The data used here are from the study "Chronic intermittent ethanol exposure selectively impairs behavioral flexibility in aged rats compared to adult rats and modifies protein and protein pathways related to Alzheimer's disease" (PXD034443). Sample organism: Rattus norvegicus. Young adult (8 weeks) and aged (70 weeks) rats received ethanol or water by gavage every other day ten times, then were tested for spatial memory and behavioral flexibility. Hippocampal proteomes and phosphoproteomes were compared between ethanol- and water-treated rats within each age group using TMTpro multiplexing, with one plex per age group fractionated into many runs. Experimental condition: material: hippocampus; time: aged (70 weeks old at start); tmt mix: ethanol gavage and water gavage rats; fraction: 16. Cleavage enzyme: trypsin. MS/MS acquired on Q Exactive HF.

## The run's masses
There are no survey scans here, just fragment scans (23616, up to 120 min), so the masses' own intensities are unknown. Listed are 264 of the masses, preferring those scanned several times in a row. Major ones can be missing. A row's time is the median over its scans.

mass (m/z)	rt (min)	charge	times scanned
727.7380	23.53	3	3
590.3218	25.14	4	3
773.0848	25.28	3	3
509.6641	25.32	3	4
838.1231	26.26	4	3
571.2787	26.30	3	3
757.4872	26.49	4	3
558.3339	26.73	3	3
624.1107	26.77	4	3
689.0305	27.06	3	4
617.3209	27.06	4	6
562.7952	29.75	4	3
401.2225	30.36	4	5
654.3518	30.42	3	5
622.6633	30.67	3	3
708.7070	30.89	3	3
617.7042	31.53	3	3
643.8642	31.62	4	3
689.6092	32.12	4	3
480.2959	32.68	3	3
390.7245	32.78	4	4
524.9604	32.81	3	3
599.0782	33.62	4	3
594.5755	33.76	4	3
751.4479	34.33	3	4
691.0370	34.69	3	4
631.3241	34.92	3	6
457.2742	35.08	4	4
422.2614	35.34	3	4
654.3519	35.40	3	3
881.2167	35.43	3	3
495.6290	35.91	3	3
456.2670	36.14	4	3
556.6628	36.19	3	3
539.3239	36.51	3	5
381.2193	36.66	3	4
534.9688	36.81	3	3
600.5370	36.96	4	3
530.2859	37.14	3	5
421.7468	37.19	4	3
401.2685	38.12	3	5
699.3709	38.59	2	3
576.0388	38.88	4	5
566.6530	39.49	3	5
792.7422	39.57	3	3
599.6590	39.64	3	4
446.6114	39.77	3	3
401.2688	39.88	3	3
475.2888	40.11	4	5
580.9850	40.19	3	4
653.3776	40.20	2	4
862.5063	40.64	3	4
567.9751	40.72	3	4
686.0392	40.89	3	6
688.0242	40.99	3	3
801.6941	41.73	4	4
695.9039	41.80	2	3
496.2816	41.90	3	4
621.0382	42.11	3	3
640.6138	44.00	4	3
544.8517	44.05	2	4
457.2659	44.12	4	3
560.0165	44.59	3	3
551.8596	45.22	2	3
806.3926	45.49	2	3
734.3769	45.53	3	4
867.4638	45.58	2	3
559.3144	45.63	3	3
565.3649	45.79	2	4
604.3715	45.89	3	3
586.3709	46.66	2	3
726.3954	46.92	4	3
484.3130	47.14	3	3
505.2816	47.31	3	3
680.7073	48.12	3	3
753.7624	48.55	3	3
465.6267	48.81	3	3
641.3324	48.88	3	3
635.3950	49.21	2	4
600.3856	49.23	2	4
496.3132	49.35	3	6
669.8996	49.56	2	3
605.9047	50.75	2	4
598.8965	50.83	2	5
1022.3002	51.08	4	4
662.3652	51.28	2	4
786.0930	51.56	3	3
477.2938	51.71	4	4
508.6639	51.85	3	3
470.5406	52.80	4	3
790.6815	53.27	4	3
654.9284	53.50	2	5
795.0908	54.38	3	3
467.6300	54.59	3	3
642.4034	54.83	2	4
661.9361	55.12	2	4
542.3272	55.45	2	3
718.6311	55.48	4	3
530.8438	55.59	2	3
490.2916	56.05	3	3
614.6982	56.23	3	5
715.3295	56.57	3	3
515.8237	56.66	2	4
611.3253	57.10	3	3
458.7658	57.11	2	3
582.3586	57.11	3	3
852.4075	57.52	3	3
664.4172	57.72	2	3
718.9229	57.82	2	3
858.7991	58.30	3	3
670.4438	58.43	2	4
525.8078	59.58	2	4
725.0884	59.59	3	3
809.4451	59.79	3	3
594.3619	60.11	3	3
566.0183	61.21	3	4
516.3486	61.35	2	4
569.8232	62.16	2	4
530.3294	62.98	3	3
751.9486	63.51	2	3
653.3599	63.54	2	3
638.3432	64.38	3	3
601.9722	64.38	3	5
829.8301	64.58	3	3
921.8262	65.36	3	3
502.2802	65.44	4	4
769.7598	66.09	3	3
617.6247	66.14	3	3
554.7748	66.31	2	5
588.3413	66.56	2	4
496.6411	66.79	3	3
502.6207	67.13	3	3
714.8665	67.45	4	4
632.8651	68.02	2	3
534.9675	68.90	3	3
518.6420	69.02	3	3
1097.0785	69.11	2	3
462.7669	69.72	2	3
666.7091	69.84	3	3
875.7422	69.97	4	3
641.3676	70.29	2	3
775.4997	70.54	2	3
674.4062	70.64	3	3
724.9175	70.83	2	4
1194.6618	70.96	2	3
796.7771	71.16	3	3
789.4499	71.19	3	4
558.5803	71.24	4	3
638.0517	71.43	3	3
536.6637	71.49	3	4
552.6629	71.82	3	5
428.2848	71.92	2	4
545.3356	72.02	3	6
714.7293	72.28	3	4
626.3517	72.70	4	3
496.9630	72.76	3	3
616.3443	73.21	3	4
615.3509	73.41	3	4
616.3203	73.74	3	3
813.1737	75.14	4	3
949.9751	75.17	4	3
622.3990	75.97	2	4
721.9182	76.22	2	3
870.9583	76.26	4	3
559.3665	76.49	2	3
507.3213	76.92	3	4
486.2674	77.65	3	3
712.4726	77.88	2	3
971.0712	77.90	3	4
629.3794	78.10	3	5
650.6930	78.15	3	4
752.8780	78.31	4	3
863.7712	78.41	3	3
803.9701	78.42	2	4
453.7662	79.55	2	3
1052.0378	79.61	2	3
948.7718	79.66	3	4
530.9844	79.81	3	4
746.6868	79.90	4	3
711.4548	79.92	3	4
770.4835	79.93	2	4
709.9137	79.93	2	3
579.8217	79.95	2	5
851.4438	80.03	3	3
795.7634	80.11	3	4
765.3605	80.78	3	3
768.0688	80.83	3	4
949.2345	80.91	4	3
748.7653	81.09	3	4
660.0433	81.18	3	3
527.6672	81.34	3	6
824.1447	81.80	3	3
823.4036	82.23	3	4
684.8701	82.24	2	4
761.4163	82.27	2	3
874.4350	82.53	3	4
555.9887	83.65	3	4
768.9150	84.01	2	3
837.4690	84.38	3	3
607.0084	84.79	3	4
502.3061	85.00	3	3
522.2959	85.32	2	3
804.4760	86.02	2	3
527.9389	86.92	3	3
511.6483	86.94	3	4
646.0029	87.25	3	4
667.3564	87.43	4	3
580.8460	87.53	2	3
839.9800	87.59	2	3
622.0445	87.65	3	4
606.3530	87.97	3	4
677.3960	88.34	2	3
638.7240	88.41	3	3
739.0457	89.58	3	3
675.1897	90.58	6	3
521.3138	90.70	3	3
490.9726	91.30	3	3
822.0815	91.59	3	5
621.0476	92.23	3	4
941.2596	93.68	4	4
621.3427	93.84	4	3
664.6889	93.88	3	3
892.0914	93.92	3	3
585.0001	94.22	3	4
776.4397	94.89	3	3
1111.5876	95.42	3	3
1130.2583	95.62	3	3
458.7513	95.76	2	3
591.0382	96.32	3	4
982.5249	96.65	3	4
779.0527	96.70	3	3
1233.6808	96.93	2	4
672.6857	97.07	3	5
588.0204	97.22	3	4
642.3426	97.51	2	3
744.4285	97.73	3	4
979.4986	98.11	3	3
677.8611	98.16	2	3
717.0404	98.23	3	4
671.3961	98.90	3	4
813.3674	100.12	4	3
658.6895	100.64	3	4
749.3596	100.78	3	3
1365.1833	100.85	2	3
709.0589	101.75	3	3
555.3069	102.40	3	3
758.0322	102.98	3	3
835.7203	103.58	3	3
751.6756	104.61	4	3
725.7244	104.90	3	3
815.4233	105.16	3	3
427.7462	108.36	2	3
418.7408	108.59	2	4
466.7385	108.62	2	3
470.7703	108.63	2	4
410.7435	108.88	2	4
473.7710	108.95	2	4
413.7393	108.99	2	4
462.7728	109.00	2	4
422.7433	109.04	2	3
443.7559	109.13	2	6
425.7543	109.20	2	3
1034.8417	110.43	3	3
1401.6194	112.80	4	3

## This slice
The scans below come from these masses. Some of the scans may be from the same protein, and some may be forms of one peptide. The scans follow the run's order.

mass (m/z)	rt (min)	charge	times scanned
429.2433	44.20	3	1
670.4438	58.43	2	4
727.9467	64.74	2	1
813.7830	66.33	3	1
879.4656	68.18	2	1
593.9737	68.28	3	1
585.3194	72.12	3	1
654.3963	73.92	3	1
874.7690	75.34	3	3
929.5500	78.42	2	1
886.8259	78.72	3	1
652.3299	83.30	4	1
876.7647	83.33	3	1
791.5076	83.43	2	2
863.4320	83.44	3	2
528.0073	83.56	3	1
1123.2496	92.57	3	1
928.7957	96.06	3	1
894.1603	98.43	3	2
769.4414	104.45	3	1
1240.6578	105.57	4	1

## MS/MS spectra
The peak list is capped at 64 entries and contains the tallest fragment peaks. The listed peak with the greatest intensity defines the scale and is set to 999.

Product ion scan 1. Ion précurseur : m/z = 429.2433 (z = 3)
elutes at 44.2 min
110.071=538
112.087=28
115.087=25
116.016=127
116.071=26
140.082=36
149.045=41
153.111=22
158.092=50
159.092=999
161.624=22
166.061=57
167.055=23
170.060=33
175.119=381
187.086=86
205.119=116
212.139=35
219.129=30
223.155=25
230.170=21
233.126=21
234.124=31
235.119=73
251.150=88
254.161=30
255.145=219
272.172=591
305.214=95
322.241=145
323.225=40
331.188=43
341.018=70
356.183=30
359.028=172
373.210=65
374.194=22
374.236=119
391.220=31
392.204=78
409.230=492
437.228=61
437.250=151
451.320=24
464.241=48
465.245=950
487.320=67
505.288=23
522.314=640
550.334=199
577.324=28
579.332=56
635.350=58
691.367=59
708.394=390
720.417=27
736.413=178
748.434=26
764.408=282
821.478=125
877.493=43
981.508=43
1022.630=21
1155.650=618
Top candidate: [+304.2071]-C[+57.0215]LWIHPR (confidence 99%)
Protein: Oxysterol-binding protein (Osbpl8, A0A0G2JXN8)
Identified fragments:
m/z 110.071: H immonium
m/z 112.087: R-NH3 immonium
m/z 158.092: y1-NH3
m/z 159.092: W immonium
m/z 175.119: y1
m/z 205.119: y3^2+
m/z 223.155: internal IH-CO
m/z 235.119: internal HP
m/z 251.150: internal IH
m/z 254.161: y2-H2O
m/z 255.145: y2-NH3
m/z 272.172: y2
m/z 305.214: cleaved tag
m/z 391.220: y3-H2O
m/z 392.204: y3-NH3
m/z 409.230: y3
m/z 437.228: internal WIH
m/z 437.250: a1
m/z 465.245: b1
m/z 505.288: y4-NH3
m/z 522.314: y4
m/z 550.334: a2
m/z 691.367: y5-NH3
m/z 708.394: y5
m/z 736.413: a3
m/z 764.408: b3
m/z 821.478: y6
m/z 877.493: b4

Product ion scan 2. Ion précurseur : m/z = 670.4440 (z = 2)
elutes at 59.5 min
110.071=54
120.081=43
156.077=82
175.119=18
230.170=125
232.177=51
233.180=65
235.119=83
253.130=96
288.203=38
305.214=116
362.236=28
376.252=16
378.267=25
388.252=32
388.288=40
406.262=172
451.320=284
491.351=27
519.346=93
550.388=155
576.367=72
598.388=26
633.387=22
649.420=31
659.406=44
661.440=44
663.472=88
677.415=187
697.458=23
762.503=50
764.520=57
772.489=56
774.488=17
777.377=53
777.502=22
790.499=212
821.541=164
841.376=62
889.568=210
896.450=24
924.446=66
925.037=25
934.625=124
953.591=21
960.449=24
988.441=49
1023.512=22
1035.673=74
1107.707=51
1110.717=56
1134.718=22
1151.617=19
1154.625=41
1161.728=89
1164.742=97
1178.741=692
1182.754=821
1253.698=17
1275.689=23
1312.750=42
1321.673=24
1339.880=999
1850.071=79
Top candidate: [+304.2071]-TLGTIVK[+304.2071] (confidence 99%)
Protein: Complement factor H (Cfh, Q91YB6)
Identified fragments:
m/z 305.214: cleaved tag
m/z 378.267: a1
m/z 406.262: b1
m/z 451.320: y1
m/z 491.351: a2
m/z 519.346: b2
m/z 550.388: y2
m/z 576.367: b3
m/z 649.420: a4
m/z 659.406: b4-H2O
m/z 661.440: p-H2O^2+
m/z 663.472: y3
m/z 677.415: b4
m/z 762.503: a5
m/z 764.520: y4
m/z 772.489: b5-H2O
m/z 790.499: b5
m/z 821.541: y5
m/z 889.568: b6
m/z 934.625: y6
m/z 1339.880: p

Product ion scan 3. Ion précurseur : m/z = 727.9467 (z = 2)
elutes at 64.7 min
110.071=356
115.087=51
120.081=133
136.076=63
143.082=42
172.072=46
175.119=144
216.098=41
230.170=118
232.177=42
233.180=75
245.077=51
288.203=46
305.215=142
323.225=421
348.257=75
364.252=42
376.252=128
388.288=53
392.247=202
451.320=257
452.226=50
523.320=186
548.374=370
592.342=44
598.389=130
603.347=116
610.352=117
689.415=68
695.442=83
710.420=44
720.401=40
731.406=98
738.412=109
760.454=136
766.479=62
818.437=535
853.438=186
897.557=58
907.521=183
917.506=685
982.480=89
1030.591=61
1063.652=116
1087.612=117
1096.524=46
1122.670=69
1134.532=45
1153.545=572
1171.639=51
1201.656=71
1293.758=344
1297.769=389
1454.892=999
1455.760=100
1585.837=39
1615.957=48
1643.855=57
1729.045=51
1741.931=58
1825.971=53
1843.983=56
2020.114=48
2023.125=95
Top candidate: [+304.2071]-SPSLAFPK[+304.2071] (confidence 99%)
Protein: Nicolin 1, tubulin polyglutamylase complex subunit (Nicn1, A0A0G2JW73)
Identified fragments:
m/z 120.081: F immonium
m/z 305.215: cleaved tag
m/z 364.252: a1
m/z 392.247: b1
m/z 451.320: y1
m/z 523.320: y7-H2O^2+
m/z 548.374: y2
m/z 689.415: b4
m/z 695.442: y3
m/z 760.454: b5
m/z 766.479: y4
m/z 907.521: b6
m/z 1063.652: y7
m/z 1454.892: p

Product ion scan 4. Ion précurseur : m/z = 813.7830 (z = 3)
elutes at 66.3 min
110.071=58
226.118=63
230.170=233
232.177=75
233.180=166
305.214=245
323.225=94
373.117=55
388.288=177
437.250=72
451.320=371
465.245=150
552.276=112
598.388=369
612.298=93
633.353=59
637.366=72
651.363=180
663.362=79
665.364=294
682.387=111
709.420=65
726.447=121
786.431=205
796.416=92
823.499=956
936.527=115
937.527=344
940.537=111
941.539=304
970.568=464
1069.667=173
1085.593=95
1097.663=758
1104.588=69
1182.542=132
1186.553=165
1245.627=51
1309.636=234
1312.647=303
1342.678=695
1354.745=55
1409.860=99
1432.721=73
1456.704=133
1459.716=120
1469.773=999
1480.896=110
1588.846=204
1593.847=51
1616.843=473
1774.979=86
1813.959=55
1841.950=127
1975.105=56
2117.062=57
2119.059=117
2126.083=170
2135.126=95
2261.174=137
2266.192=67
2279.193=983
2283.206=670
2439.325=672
Top candidate: [+304.2071]-C[+57.0215]SLK[+304.2071]PC[+57.0215]DFPQFK[+304.2071] (confidence 99%)
Protein: Complement factor H (Cfh, Q91YB6)
Identified fragments:
m/z 226.118: internal PQ
m/z 305.214: cleaved tag
m/z 373.117: internal PC[+57.0215]D
m/z 437.250: a1
m/z 451.320: y1
m/z 465.245: b1
m/z 552.276: b2
m/z 598.388: y2
m/z 637.366: a3
m/z 665.364: b3
m/z 709.420: y3-NH3
m/z 726.447: y3
m/z 823.499: y4
m/z 970.568: y5
m/z 1069.667: a4
m/z 1085.593: y6
m/z 1097.663: b4
m/z 1245.627: y7
m/z 1342.678: y8
m/z 1354.745: b6
m/z 1469.773: b7
m/z 1588.846: a8
m/z 1616.843: b8
m/z 1774.979: y9
m/z 1813.959: a10
m/z 1841.950: b10
m/z 1975.105: y11
m/z 2439.325: p

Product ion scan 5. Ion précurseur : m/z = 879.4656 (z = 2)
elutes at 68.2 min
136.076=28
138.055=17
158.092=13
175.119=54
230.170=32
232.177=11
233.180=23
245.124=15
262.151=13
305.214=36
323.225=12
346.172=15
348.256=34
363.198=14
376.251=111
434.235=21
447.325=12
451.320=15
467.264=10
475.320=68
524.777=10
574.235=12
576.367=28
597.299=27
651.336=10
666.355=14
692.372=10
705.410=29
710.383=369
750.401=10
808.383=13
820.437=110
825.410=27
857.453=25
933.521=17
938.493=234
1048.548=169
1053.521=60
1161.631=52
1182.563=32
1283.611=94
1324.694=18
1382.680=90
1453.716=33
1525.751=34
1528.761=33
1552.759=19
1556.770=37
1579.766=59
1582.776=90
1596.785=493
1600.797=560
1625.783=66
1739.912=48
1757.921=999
Top candidate: [+304.2071]-AVTEDLDLYATSR (confidence 99%)
Protein: Calcium uptake protein 3, mitochondrial (Micu3, A0A8I6A2H6)
Identified fragments:
m/z 136.076: Y immonium
m/z 158.092: y1-NH3
m/z 175.119: y1
m/z 245.124: y2-NH3
m/z 262.151: y2
m/z 305.214: cleaved tag
m/z 346.172: y3-NH3
m/z 348.256: a1
m/z 363.198: y3
m/z 376.251: b1
m/z 434.235: y4
m/z 447.325: a2
m/z 475.320: b2
m/z 576.367: b3
m/z 597.299: y5
m/z 692.372: y6-H2O
m/z 705.410: b4
m/z 710.383: y6
m/z 808.383: y7-NH3
m/z 820.437: b5
m/z 825.410: y7
m/z 933.521: b6
m/z 938.493: y8
m/z 1048.548: b7
m/z 1053.521: y9
m/z 1161.631: b8
m/z 1182.563: y10
m/z 1283.611: y11
m/z 1324.694: b9
m/z 1382.680: y12
m/z 1757.921: p

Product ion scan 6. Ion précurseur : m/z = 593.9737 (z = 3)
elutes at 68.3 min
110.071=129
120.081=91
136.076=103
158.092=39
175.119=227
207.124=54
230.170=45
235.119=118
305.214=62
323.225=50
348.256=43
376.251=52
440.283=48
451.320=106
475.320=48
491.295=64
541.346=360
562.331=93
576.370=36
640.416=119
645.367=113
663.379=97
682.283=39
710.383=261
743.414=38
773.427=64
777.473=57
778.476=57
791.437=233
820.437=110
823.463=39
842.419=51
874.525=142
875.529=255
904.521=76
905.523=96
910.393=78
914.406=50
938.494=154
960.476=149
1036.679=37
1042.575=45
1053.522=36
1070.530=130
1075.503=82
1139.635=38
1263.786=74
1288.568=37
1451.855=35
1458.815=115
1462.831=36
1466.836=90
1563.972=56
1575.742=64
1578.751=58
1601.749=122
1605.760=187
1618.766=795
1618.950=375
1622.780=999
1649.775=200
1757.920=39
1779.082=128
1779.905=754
Relative to scan 5, this peptide measures about 21.98 Da heavier. Shared peaks include that scan's b1, b2, b3, b5, y1 and y6. Shifted by that mass: scan 5's b7 to 1070.530, y8 to 960.476, y9 to 1075.503.
Top candidate: [+304.2071]-AVTEDLDLYATSR with a sodium ion in place of a proton (+21.982 Da) (unlocalised) (confidence 90%)
Protein: Calcium uptake protein 3, mitochondrial (Micu3, A0A8I6A2H6)
Identified fragments:
m/z 136.076: Y immonium
m/z 158.092: y1-NH3
m/z 175.119: y1
m/z 305.214: cleaved tag
m/z 348.256: a1
m/z 376.251: b1
m/z 475.320: b2
m/z 576.370: b3
m/z 710.383: y6
m/z 820.437: b5
m/z 960.476: y8
m/z 1070.530: b7
m/z 1075.503: y9
m/z 1288.568: y11-NH3
m/z 1779.905: p

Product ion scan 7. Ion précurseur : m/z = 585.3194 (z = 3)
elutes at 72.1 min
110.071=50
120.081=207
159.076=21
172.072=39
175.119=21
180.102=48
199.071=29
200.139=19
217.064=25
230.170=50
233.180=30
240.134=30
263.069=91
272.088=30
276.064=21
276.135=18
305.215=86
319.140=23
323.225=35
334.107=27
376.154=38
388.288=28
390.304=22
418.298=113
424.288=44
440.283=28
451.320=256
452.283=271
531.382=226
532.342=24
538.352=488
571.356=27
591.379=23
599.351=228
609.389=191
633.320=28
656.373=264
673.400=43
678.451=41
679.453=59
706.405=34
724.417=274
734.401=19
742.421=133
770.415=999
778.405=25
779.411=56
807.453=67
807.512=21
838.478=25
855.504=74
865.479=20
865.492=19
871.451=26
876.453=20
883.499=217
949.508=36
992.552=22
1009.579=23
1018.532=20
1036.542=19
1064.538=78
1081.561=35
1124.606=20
Top candidate: [+304.2071]-FFGNLM[+15.9949]DASK[+304.2071] (confidence 99%)
Protein: Phosphoglucomutase-1 (Pgm1, P38652)
Identified fragments:
m/z 120.081: F immonium
m/z 159.076: internal AS
m/z 172.072: internal GN
m/z 263.069: internal M[+15.9949]D
m/z 305.215: cleaved tag
m/z 319.140: internal FGN
m/z 334.107: internal M[+15.9949]DA
m/z 376.154: internal LM[+15.9949]D
m/z 424.288: a1
m/z 451.320: y1
m/z 452.283: b1
m/z 538.352: y2
m/z 571.356: a2
m/z 591.379: y3-H2O
m/z 599.351: b2
m/z 609.389: y3
m/z 656.373: b3
m/z 706.405: y4-H2O
m/z 724.417: y4
m/z 742.421: a4
m/z 770.415: b4
m/z 807.453: y5-CH4SO
m/z 855.504: a5
m/z 865.492: b5-H2O
m/z 871.451: y5
m/z 883.499: b5
m/z 1081.561: y7-NH3

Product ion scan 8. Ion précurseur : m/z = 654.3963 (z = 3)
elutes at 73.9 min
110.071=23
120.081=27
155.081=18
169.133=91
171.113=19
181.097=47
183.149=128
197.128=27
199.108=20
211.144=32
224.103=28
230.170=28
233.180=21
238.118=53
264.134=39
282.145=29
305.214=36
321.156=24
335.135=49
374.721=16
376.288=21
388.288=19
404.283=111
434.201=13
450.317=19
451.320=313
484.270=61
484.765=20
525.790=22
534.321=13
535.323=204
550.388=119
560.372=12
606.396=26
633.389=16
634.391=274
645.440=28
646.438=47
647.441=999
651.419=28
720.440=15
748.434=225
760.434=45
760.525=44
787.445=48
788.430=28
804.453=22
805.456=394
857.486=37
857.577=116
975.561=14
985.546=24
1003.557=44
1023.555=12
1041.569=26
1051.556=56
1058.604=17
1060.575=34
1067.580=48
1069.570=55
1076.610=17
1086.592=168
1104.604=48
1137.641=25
Top candidate: [+304.2071]-VMVNGPTTPIPVK[+304.2071] (confidence 99%)
Protein: Pyruvate carboxylase, mitochondrial (Pc, P52873)
Identified fragments:
m/z 155.081: internal GP
m/z 169.133: internal PV-CO
m/z 171.113: internal PT-CO
m/z 181.097: internal PT-H2O
m/z 183.149: internal PI-CO
m/z 197.128: internal PV
m/z 199.108: internal PT
m/z 211.144: internal PI
m/z 305.214: cleaved tag
m/z 376.288: a1
m/z 404.283: b1
m/z 451.320: y1
m/z 535.323: b2
m/z 550.388: y2
m/z 606.396: a3
m/z 634.391: b3
m/z 647.441: y3
m/z 720.440: a4
m/z 748.434: b4
m/z 760.525: y4
m/z 787.445: b5-H2O
m/z 788.430: b5-NH3
m/z 805.456: b5
m/z 857.577: y5
m/z 975.561: a7
m/z 985.546: b7-H2O
m/z 1003.557: b7
m/z 1076.610: a8
m/z 1086.592: b8-H2O
m/z 1104.604: b8

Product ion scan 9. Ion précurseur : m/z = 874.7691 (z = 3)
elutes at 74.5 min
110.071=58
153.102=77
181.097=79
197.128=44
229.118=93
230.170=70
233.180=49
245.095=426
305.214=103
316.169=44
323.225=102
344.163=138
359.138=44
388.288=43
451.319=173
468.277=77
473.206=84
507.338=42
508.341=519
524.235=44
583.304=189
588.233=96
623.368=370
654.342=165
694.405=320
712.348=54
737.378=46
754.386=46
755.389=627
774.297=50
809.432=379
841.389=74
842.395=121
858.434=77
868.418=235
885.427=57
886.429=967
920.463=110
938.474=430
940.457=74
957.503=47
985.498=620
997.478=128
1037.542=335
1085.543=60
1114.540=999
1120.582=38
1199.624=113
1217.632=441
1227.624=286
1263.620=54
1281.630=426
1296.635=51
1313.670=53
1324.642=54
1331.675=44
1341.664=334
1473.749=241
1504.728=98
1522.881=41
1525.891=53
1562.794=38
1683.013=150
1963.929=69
Top candidate: [+304.2071]-YDATMVEINPM[+15.9949]VEDADGK[+304.2071] (confidence 99%)
Protein: Succinate--CoA ligase [ADP-forming] subunit beta, mitochondrial (Sucla2, A0A8I6A1U8)
Identified fragments:
m/z 229.118: internal VE
m/z 245.095: internal PM[+15.9949]
m/z 305.214: cleaved tag
m/z 344.163: internal PM[+15.9949]V
m/z 359.138: internal NPM[+15.9949]
m/z 451.319: y1
m/z 468.277: b1
m/z 473.206: internal PM[+15.9949]VE
m/z 508.341: y2
m/z 583.304: b2
m/z 588.233: internal PM[+15.9949]VED
m/z 623.368: y3
m/z 654.342: b3
m/z 694.405: y4
m/z 737.378: b4-H2O
m/z 755.389: b4
m/z 809.432: y5
m/z 858.434: a5
m/z 868.418: b5-H2O
m/z 886.429: b5
m/z 920.463: y6-H2O
m/z 938.474: y6
m/z 957.503: a6
m/z 985.498: b6
m/z 1037.542: y7
m/z 1114.540: b7
m/z 1120.582: y8-CH4SO
m/z 1199.624: a8
m/z 1217.632: y9-CH4SO
m/z 1227.624: b8
m/z 1263.620: y9-H2O
m/z 1281.630: y9
m/z 1313.670: a9
m/z 1324.642: b9-NH3
m/z 1331.675: y10-CH4SO
m/z 1341.664: b9

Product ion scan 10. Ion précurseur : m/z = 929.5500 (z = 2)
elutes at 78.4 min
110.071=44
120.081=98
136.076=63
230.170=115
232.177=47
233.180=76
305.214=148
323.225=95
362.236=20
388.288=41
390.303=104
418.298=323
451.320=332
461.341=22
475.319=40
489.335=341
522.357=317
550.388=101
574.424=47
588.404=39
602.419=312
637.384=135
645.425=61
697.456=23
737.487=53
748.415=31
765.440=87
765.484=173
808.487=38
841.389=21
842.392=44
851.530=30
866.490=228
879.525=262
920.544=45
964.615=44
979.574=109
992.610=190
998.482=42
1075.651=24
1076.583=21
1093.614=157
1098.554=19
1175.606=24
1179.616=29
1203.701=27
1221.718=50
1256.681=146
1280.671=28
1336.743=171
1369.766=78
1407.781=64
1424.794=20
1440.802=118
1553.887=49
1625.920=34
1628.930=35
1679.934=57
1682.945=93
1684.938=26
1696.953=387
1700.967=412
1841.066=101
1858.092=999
Top candidate: [+304.2071]-LALYNLTQDAK[+304.2071] (confidence 99%)
Protein: Glutathione S-transferase LANCL1 (Lancl1, Q9QX69)
Identified fragments:
m/z 136.076: Y immonium
m/z 305.214: cleaved tag
m/z 390.303: a1
m/z 418.298: b1
m/z 451.320: y1
m/z 461.341: a2
m/z 489.335: b2
m/z 522.357: y2
m/z 574.424: a3
m/z 602.419: b3
m/z 637.384: y3
m/z 737.487: a4
m/z 748.415: y4-NH3
m/z 765.440: y4
m/z 765.484: b4
m/z 851.530: a5
m/z 866.490: y5
m/z 879.525: b5
m/z 920.544: p-H2O^2+
m/z 964.615: a6
m/z 979.574: y6
m/z 992.610: b6
m/z 1075.651: b7-H2O
m/z 1076.583: y7-NH3
m/z 1093.614: y7
m/z 1203.701: b8-H2O
m/z 1221.718: b8
m/z 1256.681: y8
m/z 1336.743: b9
m/z 1369.766: y9
m/z 1407.781: b10
m/z 1440.802: y10
m/z 1858.092: p

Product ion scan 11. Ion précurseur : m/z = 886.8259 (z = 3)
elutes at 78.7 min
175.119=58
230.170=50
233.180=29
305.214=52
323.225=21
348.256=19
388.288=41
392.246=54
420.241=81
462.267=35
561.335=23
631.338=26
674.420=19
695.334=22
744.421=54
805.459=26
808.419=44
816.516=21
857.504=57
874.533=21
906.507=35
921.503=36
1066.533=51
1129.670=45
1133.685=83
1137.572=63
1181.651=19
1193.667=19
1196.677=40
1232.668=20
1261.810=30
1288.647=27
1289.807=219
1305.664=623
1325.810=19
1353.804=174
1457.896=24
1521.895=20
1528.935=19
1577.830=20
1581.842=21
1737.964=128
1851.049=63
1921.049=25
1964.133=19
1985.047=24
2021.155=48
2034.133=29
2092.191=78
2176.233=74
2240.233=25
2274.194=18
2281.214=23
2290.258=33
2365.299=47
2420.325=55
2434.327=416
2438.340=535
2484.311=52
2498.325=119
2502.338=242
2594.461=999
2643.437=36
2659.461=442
Top candidate: [+304.2071]-DM[+15.9949]AGLLK[+304.2071]PAAC[+57.0215]TMLVSSLR (confidence 99%)
Protein: Pyruvate carboxylase, mitochondrial (Pc, P52873)
Identified fragments:
m/z 175.119: y1
m/z 305.214: cleaved tag
m/z 392.246: a1
m/z 420.241: b1
m/z 462.267: y4
m/z 561.335: y5
m/z 631.338: b4-CH4SO
m/z 674.420: y6
m/z 695.334: b4
m/z 744.421: b5-CH4SO
m/z 805.459: y7
m/z 808.419: b5
m/z 857.504: b6-CH4SO
m/z 906.507: y8
m/z 921.503: b6
m/z 1066.533: y9
m/z 1137.572: y10
m/z 1288.647: y12-NH3
m/z 1289.807: b7-CH4SO
m/z 1305.664: y12
m/z 1325.810: a7
m/z 1353.804: b7
m/z 1457.896: b9-CH4SO
m/z 1521.895: b9
m/z 1528.935: b10-CH4SO
m/z 1737.964: y13
m/z 1851.049: y14
m/z 1921.049: b13-CH4SO
m/z 1964.133: y15
m/z 1985.047: b13
m/z 2021.155: y16
m/z 2034.133: b14-CH4SO
m/z 2092.191: y17

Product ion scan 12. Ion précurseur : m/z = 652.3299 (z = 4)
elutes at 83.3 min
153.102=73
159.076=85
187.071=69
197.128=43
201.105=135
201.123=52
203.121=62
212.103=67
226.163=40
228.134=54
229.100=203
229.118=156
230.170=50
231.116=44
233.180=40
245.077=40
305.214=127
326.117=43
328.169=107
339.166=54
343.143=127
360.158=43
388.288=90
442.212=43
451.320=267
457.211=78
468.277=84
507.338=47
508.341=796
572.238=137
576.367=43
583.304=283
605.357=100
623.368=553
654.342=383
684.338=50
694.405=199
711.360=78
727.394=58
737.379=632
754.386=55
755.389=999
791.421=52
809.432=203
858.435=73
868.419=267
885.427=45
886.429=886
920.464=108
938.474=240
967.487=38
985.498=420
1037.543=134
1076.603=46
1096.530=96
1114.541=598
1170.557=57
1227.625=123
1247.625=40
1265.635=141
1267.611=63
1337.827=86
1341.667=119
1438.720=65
Compared with scan 9, the neutral mass is about 15.99 Da lighter. Recurring here: that scan's b9, y1, y2, y3, y4, y5, y6 and y7. Shifted by that mass: scan 9's y9 to 1265.635.
Top candidate: [+304.2071]-YDATMVEINPMVEDADGK[+304.2071] (confidence 99%)
Protein: Succinate--CoA ligase [ADP-forming] subunit beta, mitochondrial (Sucla2, A0A8I6A1U8)
Identified fragments:
m/z 159.076: internal DA-CO
m/z 187.071: internal DA
m/z 201.105: internal PM-CO
m/z 201.123: internal VE-CO
m/z 203.121: internal MV-CO
m/z 212.103: internal NP
m/z 226.163: y1^2+
m/z 228.134: internal IN
m/z 229.100: internal PM
m/z 229.118: internal VE
m/z 231.116: internal MV
m/z 245.077: internal ED
m/z 305.214: cleaved tag
m/z 328.169: internal PMV
m/z 343.143: internal NPM
m/z 360.158: internal MVE
m/z 442.212: internal NPMV
m/z 451.320: y1
m/z 457.211: internal PMVE
m/z 468.277: b1
m/z 508.341: y2
m/z 572.238: internal PMVED
m/z 583.304: b2
m/z 605.357: y3-H2O
m/z 623.368: y3
m/z 654.342: b3
m/z 694.405: y4
m/z 727.394: a4
m/z 737.379: b4-H2O
m/z 755.389: b4
m/z 791.421: y5-H2O
m/z 809.432: y5
m/z 858.435: a5
m/z 868.419: b5-H2O
m/z 886.429: b5
m/z 920.464: y6-H2O
m/z 938.474: y6
m/z 967.487: b6-H2O
m/z 985.498: b6
m/z 1037.543: y7
m/z 1096.530: b7-H2O
m/z 1114.541: b7
m/z 1227.625: b8
m/z 1247.625: y9-H2O
m/z 1265.635: y9
m/z 1341.667: b9
m/z 1438.720: b10

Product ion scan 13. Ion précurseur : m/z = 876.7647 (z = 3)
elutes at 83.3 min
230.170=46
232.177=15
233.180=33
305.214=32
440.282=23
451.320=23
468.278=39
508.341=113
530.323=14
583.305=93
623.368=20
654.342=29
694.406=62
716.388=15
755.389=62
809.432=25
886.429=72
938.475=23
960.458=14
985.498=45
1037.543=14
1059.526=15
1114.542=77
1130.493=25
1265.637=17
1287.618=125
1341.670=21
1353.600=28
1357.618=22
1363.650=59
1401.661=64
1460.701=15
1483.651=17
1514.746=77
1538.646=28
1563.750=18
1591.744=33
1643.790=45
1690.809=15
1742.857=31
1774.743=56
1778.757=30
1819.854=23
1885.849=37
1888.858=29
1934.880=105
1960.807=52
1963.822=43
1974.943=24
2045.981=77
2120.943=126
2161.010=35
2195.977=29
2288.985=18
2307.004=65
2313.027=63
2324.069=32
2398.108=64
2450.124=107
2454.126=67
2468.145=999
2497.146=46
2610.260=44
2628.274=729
Top candidate: unknown

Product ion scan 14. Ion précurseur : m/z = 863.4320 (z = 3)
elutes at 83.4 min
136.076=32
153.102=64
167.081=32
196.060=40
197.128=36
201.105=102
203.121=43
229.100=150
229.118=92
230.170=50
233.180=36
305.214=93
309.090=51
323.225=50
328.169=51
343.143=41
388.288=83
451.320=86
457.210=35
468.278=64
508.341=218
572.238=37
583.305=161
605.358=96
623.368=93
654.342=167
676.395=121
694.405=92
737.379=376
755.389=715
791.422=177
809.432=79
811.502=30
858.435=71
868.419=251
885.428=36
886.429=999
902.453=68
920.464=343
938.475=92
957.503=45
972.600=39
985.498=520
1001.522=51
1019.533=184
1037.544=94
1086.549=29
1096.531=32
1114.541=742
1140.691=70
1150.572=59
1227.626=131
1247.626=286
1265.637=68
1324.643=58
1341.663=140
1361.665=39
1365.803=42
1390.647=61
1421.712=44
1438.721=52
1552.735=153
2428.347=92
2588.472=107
Top candidate: none found

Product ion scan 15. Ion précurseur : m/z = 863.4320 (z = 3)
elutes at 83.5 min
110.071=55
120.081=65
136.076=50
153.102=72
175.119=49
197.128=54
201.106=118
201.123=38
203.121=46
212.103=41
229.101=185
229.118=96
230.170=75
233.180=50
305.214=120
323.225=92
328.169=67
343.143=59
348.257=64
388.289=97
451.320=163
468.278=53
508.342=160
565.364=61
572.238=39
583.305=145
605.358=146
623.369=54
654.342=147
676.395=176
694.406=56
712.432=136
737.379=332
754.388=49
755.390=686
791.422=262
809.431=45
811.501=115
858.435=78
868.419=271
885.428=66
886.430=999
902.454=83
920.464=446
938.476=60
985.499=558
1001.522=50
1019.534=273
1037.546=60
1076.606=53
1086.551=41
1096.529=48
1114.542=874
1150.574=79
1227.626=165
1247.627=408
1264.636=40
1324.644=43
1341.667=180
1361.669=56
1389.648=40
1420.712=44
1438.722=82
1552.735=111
Top candidate: unassigned

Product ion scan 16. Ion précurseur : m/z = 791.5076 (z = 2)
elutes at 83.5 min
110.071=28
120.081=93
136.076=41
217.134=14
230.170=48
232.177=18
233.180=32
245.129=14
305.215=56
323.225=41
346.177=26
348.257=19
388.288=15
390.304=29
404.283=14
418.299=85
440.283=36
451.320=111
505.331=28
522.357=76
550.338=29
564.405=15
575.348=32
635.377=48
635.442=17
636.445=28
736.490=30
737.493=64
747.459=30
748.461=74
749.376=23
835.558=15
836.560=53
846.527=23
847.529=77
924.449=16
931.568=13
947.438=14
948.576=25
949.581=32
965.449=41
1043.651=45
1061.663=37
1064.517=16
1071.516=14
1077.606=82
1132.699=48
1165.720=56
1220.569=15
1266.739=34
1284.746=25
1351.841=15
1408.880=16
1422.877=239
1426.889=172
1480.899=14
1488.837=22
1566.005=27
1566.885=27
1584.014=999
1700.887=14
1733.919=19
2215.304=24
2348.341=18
Top candidate: [+304.2071]-LSEIVTLAK[+304.2071] (confidence 90%)
Protein: Succinate--CoA ligase [ADP-forming] subunit beta, mitochondrial (Sucla2, A0A8I6A1U8)
Identified fragments:
m/z 305.215: cleaved tag
m/z 390.304: a1
m/z 418.299: b1
m/z 451.320: y1
m/z 505.331: b2
m/z 522.357: y2
m/z 635.442: y3
m/z 736.490: y4
m/z 747.459: b4
m/z 835.558: y5
m/z 846.527: b5

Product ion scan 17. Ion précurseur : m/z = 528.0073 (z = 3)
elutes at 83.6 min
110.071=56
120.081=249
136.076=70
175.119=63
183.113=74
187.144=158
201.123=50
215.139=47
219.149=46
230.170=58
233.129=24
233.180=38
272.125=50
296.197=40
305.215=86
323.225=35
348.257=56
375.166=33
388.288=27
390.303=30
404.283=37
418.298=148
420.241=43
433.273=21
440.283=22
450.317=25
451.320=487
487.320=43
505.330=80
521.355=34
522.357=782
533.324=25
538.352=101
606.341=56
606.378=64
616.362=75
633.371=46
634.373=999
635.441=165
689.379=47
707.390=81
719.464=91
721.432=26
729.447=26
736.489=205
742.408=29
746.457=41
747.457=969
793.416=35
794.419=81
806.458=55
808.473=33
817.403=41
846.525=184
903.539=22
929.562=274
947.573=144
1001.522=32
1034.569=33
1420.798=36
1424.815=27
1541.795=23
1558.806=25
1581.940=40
The same neutral mass as scan 16, in a different charge state and at about the same time. Recurring here: scan 16's b1, b2, b4, b5, y1, y2, y3 and y4.
Top candidate: [+304.2071]-LSEIVTLAK[+304.2071] (confidence 99%)
Protein: Succinate--CoA ligase [ADP-forming] subunit beta, mitochondrial (Sucla2, A0A8I6A1U8)
Identified fragments:
m/z 183.113: internal VT-H2O
m/z 187.144: internal TL-CO
m/z 201.123: internal VT
m/z 215.139: internal TL
m/z 305.215: cleaved tag
m/z 390.303: a1
m/z 418.298: b1
m/z 451.320: y1
m/z 487.320: b2-H2O
m/z 505.330: b2
m/z 522.357: y2
m/z 606.378: a3
m/z 616.362: b3-H2O
m/z 634.373: b3
m/z 635.441: y3
m/z 719.464: y4-NH3
m/z 729.447: b4-H2O
m/z 736.489: y4
m/z 747.457: b4
m/z 846.525: b5
m/z 929.562: b6-H2O
m/z 947.573: b6

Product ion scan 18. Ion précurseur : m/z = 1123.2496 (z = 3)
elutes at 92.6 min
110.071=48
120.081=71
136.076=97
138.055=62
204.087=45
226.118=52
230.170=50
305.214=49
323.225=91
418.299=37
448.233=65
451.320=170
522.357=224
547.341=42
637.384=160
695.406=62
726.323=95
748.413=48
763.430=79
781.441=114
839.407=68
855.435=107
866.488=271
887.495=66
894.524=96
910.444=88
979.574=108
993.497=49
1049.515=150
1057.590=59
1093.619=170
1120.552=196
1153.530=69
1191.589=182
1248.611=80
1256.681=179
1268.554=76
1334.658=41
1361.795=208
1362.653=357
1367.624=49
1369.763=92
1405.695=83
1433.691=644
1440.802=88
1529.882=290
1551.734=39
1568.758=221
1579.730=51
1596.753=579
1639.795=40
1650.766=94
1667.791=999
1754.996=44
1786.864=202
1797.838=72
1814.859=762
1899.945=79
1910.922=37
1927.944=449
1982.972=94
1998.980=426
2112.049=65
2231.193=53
Against scan 10, this peptide measures about 1509.64 Da heavier. Shared peaks include scan 10's y2, y3, y5, y6, y7, y8, y9 and y10. Moved by the same mass: that scan's b1 to 1927.944 (b16 here), b2 to 1998.980 (b17 here), b3 to 2112.049 (b18 here).
Top candidate: [+304.2071]-GYGLC[+57.0215]HGAAGNAYAFLALYNLTQDAK[+304.2071] (confidence 99%)
Protein: Glutathione S-transferase LANCL1 (Lancl1, Q9QX69)
Identified fragments:
m/z 110.071: H immonium
m/z 120.081: F immonium
m/z 136.076: Y immonium
m/z 305.214: cleaved tag
m/z 451.320: y1
m/z 522.357: y2
m/z 637.384: y3
m/z 695.406: b4
m/z 748.413: y4-NH3
m/z 855.435: b5
m/z 866.488: y5
m/z 979.574: y6
m/z 1049.515: b7
m/z 1093.619: y7
m/z 1120.552: b8
m/z 1191.589: b9
m/z 1248.611: b10
m/z 1256.681: y8
m/z 1334.658: a11
m/z 1362.653: b11
m/z 1369.763: y9
m/z 1405.695: a12
m/z 1433.691: b12
m/z 1440.802: y10
m/z 1568.758: a13
m/z 1579.730: b13-NH3
m/z 1596.753: b13
m/z 1639.795: a14
m/z 1650.766: b14-NH3
m/z 1667.791: b14
m/z 1786.864: a15
m/z 1797.838: b15-NH3
m/z 1814.859: b15
m/z 1899.945: a16
m/z 1910.922: b16-NH3
m/z 1927.944: b16
m/z 1998.980: b17
m/z 2112.049: b18

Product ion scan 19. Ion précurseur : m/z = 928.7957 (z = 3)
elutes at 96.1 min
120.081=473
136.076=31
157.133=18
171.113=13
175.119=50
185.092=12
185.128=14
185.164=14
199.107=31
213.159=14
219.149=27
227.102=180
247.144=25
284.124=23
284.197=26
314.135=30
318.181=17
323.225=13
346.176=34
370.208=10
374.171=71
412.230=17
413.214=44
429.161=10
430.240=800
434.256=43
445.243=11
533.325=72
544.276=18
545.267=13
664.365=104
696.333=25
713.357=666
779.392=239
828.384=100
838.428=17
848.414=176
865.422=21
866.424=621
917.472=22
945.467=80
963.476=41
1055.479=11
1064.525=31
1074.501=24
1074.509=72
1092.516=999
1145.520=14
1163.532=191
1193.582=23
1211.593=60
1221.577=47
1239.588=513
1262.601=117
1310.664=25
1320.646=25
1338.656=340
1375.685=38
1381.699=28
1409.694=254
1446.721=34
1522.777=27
Top candidate: [+304.2071]-EVMDSPEFVAIVAYTDPADPSAR (confidence 99%)
Protein: PNMA family member 8B (Pnma8b, D3ZQN3)
Identified fragments:
m/z 120.081: F immonium
m/z 136.076: Y immonium
m/z 157.133: internal AI-CO
m/z 171.113: internal VA
m/z 175.119: y1
m/z 185.092: internal SP
m/z 185.128: internal AI
m/z 185.164: internal IV-CO
m/z 199.107: internal PE-CO
m/z 213.159: internal IV
m/z 219.149: internal FV-CO
m/z 227.102: internal PE
m/z 247.144: internal FV
m/z 284.124: internal DPA
m/z 284.197: internal VAI
m/z 314.135: internal SPE
m/z 318.181: internal FVA
m/z 374.171: internal PEF
m/z 412.230: y4-H2O
m/z 413.214: y4-NH3
m/z 429.161: internal DSPE
m/z 430.240: y4
m/z 434.256: b1
m/z 533.325: b2
m/z 544.276: internal PEFVA
m/z 545.267: y5
m/z 664.365: b3
m/z 696.333: y7-NH3
m/z 713.357: y7
m/z 779.392: b4
m/z 828.384: y8
m/z 838.428: a5
m/z 848.414: b5-H2O
m/z 866.424: b5
m/z 945.467: b6-H2O
m/z 963.476: b6
m/z 1064.525: a7
m/z 1074.509: b7-H2O
m/z 1092.516: b7
m/z 1145.520: y11-H2O
m/z 1163.532: y11
m/z 1211.593: a8
m/z 1221.577: b8-H2O
m/z 1239.588: b8
m/z 1262.601: y12
m/z 1310.664: a9
m/z 1320.646: b9-H2O
m/z 1338.656: b9
m/z 1375.685: y13
m/z 1381.699: a10
m/z 1409.694: b10
m/z 1446.721: y14
m/z 1522.777: b11

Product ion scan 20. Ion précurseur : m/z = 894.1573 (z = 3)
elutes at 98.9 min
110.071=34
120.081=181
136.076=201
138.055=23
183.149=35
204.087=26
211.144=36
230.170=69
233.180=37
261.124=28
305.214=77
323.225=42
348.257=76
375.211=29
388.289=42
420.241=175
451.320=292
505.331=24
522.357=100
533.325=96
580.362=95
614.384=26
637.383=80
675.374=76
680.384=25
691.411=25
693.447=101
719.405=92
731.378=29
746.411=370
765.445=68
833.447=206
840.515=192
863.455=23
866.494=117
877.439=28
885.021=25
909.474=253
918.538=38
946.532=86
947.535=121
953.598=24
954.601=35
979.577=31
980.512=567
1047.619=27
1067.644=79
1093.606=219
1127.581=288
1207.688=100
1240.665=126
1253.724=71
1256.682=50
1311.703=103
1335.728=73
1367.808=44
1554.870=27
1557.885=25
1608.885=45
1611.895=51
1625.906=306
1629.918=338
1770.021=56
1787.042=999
Compared with scan 18, the neutral mass is about 687.28 Da lighter. The peaks in common include scan 18's y1, y2, y3, y5, y6 and y8. Moved by the same mass: that scan's b11 to 675.374 (b5 here), b12 to 746.411 (b6 here), b13 to 909.474 (b7 here), b14 to 980.512 (b8 here), b15 to 1127.581 (b9 here).
Top candidate: [+304.2071]-GAAGNAYAFLALYNLTQDAK[+304.2071] (confidence 99%)
Protein: Glutathione S-transferase LANCL1 (Lancl1, Q9QX69)
Identified fragments:
m/z 120.081: F immonium
m/z 136.076: Y immonium
m/z 305.214: cleaved tag
m/z 451.320: y1
m/z 505.331: y2-NH3
m/z 522.357: y2
m/z 637.383: y3
m/z 675.374: b5
m/z 746.411: b6
m/z 765.445: y4
m/z 866.494: y5
m/z 909.474: b7
m/z 979.577: y6
m/z 980.512: b8
m/z 1127.581: b9
m/z 1240.665: b10
m/z 1256.682: y8
m/z 1311.703: b11

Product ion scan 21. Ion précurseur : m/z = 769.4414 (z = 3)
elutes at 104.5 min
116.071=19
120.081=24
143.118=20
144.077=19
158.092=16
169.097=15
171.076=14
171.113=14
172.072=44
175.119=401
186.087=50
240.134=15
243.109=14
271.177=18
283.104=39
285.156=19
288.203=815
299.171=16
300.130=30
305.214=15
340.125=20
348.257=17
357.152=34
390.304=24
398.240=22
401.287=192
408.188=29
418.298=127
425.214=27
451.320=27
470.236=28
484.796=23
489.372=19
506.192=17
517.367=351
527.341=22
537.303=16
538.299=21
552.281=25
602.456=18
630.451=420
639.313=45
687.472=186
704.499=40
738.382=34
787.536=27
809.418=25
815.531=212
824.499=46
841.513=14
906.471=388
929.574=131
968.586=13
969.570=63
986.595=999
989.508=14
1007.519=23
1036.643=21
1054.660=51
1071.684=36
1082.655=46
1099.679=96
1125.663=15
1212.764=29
Top candidate: [+304.2071]-LVIGQNGILSTPAVSC[+47.9847]IIR (confidence 90%)
Protein: Phosphoglucomutase-1 (Pgm1, P38652)
Identified fragments:
m/z 143.118: internal IG-CO
m/z 144.077: internal NG-CO
m/z 158.092: y1-NH3
m/z 169.097: internal PA
m/z 171.113: internal IG
m/z 172.072: internal NG
m/z 175.119: y1
m/z 186.087: internal GQ
m/z 243.109: internal QN
m/z 271.177: y2-NH3
m/z 285.156: internal NGI
m/z 288.203: y2
m/z 299.171: internal IGQ
m/z 300.130: internal GQN
m/z 305.214: cleaved tag
m/z 357.152: internal GQNG
m/z 390.304: a1
m/z 398.240: internal VIGQ
m/z 401.287: y3
m/z 418.298: b1
m/z 489.372: a2
m/z 506.192: internal PAVSC[+47.9847]
m/z 517.367: b2
m/z 552.281: y4
m/z 602.456: a3
m/z 630.451: b3
m/z 639.313: y5
m/z 687.472: b4
m/z 738.382: y6
m/z 787.536: a5
m/z 809.418: y7
m/z 815.531: b5
m/z 906.471: y8
m/z 929.574: b6
m/z 968.586: b7-H2O
m/z 969.570: b7-NH3
m/z 986.595: b7
m/z 989.508: y9-H2O
m/z 1007.519: y9
m/z 1071.684: a8
m/z 1082.655: b8-NH3
m/z 1099.679: b8
m/z 1212.764: b9

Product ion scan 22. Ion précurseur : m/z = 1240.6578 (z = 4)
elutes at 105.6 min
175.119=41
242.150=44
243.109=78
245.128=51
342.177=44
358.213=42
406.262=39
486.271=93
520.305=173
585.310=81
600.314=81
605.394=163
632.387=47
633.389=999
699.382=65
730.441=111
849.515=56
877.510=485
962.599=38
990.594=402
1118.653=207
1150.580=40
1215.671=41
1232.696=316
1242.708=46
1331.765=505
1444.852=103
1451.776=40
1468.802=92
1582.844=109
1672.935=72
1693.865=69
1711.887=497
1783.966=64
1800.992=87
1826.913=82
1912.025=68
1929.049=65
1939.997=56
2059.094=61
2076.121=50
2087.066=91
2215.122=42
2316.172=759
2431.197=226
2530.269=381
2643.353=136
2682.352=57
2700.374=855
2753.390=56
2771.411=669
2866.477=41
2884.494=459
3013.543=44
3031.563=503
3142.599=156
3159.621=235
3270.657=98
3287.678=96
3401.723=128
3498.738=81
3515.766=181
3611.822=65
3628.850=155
Top candidate: [+304.2071]-TNIPFLQNVLNNQQFLAGIVDTQFIDENPELFQLRPAQNR (confidence 99%)
Protein: Pyruvate carboxylase, mitochondrial (Pc, P52873)
Identified fragments:
m/z 175.119: y1
m/z 242.150: internal LQ
m/z 243.109: internal QN
m/z 245.128: internal PF
m/z 342.177: internal QNV
m/z 358.213: internal IPF
m/z 406.262: b1
m/z 486.271: internal PFLQ
m/z 520.305: b2
m/z 585.310: y5
m/z 600.314: internal PFLQN
m/z 605.394: a3
m/z 633.389: b3
m/z 699.382: internal PFLQNV
m/z 730.441: b4
m/z 849.515: a5
m/z 877.510: b5
m/z 962.599: a6
m/z 990.594: b6
m/z 1118.653: b7
m/z 1215.671: b8-NH3
m/z 1232.696: b8
m/z 1242.708: y10
m/z 1331.765: b9
m/z 1444.852: b10
m/z 1451.776: y12-NH3
m/z 1468.802: y12
m/z 1582.844: y13
m/z 1672.935: b12
m/z 1693.865: y14-H2O
m/z 1711.887: y14
m/z 1783.966: b13-NH3
m/z 1800.992: b13
m/z 1826.913: y15
m/z 1912.025: b14-NH3
m/z 1929.049: b14
m/z 1939.997: y16
m/z 2059.094: b15-NH3
m/z 2076.121: b15
m/z 2087.066: y17
m/z 2215.122: y18
m/z 2316.172: y19
m/z 2431.197: y20
m/z 2530.269: y21
m/z 2643.353: y22
m/z 2682.352: y23-H2O
m/z 2700.374: y23
m/z 2753.390: y24-H2O
m/z 2771.411: y24
m/z 2866.477: y25-H2O
m/z 2884.494: y25
m/z 3013.543: y26-H2O
m/z 3031.563: y26
m/z 3142.599: y27-NH3
m/z 3159.621: y27
m/z 3270.657: y28-NH3
m/z 3287.678: y28
m/z 3401.723: y29
m/z 3498.738: y30-NH3
m/z 3515.766: y30
m/z 3611.822: y31-NH3
m/z 3628.850: y31

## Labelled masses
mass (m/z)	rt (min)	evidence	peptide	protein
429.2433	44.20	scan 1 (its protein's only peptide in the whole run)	[+304.2071]-C[+57.0215]LWIHPR	Osbpl8 (rests on one peptide)
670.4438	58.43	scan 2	[+304.2071]-TLGTIVK[+304.2071]	Cfh
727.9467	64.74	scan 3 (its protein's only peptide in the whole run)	[+304.2071]-SPSLAFPK[+304.2071]	Nicn1 (rests on one peptide)
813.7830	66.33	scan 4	[+304.2071]-C[+57.0215]SLK[+304.2071]PC[+57.0215]DFPQFK[+304.2071]	Cfh
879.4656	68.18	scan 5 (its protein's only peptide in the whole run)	[+304.2071]-AVTEDLDLYATSR	Micu3 (rests on one peptide)
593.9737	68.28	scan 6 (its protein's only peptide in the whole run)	[+304.2071]-AVTEDLDLYATSR + a sodium ion in place of a proton (+21.982 Da) (site open)	Micu3 (rests on one peptide)
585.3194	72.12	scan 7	[+304.2071]-FFGNLM[+15.9949]DASK[+304.2071]	Pgm1
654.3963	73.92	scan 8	[+304.2071]-VMVNGPTTPIPVK[+304.2071]	Pc
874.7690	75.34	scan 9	[+304.2071]-YDATMVEINPM[+15.9949]VEDADGK[+304.2071]	Sucla2
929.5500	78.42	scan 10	[+304.2071]-LALYNLTQDAK[+304.2071]	Lancl1
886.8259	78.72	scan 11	[+304.2071]-DM[+15.9949]AGLLK[+304.2071]PAAC[+57.0215]TMLVSSLR	Pc
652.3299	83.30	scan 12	[+304.2071]-YDATMVEINPMVEDADGK[+304.2071]	Sucla2
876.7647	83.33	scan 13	unlabelled	-
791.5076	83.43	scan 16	[+304.2071]-LSEIVTLAK[+304.2071]	Sucla2
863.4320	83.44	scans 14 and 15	unlabelled	-
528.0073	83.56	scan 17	[+304.2071]-LSEIVTLAK[+304.2071]	Sucla2
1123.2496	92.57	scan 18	[+304.2071]-GYGLC[+57.0215]HGAAGNAYAFLALYNLTQDAK[+304.2071]	Lancl1
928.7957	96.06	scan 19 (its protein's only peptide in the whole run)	[+304.2071]-EVMDSPEFVAIVAYTDPADPSAR	Pnma8b (rests on one peptide)
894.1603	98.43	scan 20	[+304.2071]-GAAGNAYAFLALYNLTQDAK[+304.2071]	Lancl1
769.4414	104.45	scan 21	[+304.2071]-LVIGQNGILSTPAVSC[+47.9847]IIR	Pgm1
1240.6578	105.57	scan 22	[+304.2071]-TNIPFLQNVLNNQQFLAGIVDTQFIDENPELFQLRPAQNR	Pc

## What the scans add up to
- Scans 2 and 4: 2 peptides of Complement factor H (Cfh, Q91YB6). These scans cover residues 58-64 and 320-331 of its 1236 residues.
- Scans 7 and 21: 2 peptides of Phosphoglucomutase-1 (Pgm1, P38652). These scans cover residues 86-104 and 361-370 of its 562 residues.
- Scans 8, 11 and 22: 3 peptides of Pyruvate carboxylase, mitochondrial (Pc, P52873). These scans cover residues 457-496, 507-519 and 742-760 of its 1178 residues.
- Scans 9, 12, 16 and 17: 2 peptides of Succinate--CoA ligase [ADP-forming] subunit beta, mitochondrial (Sucla2, A0A8I6A1U8). These scans cover residues 252-269 and 431-439 of its 451 residues.
- Scans 10, 18 and 20: 3 peptides of Glutathione S-transferase LANCL1 (Lancl1, Q9QX69). These scans cover residues 318-343 of its 399 residues.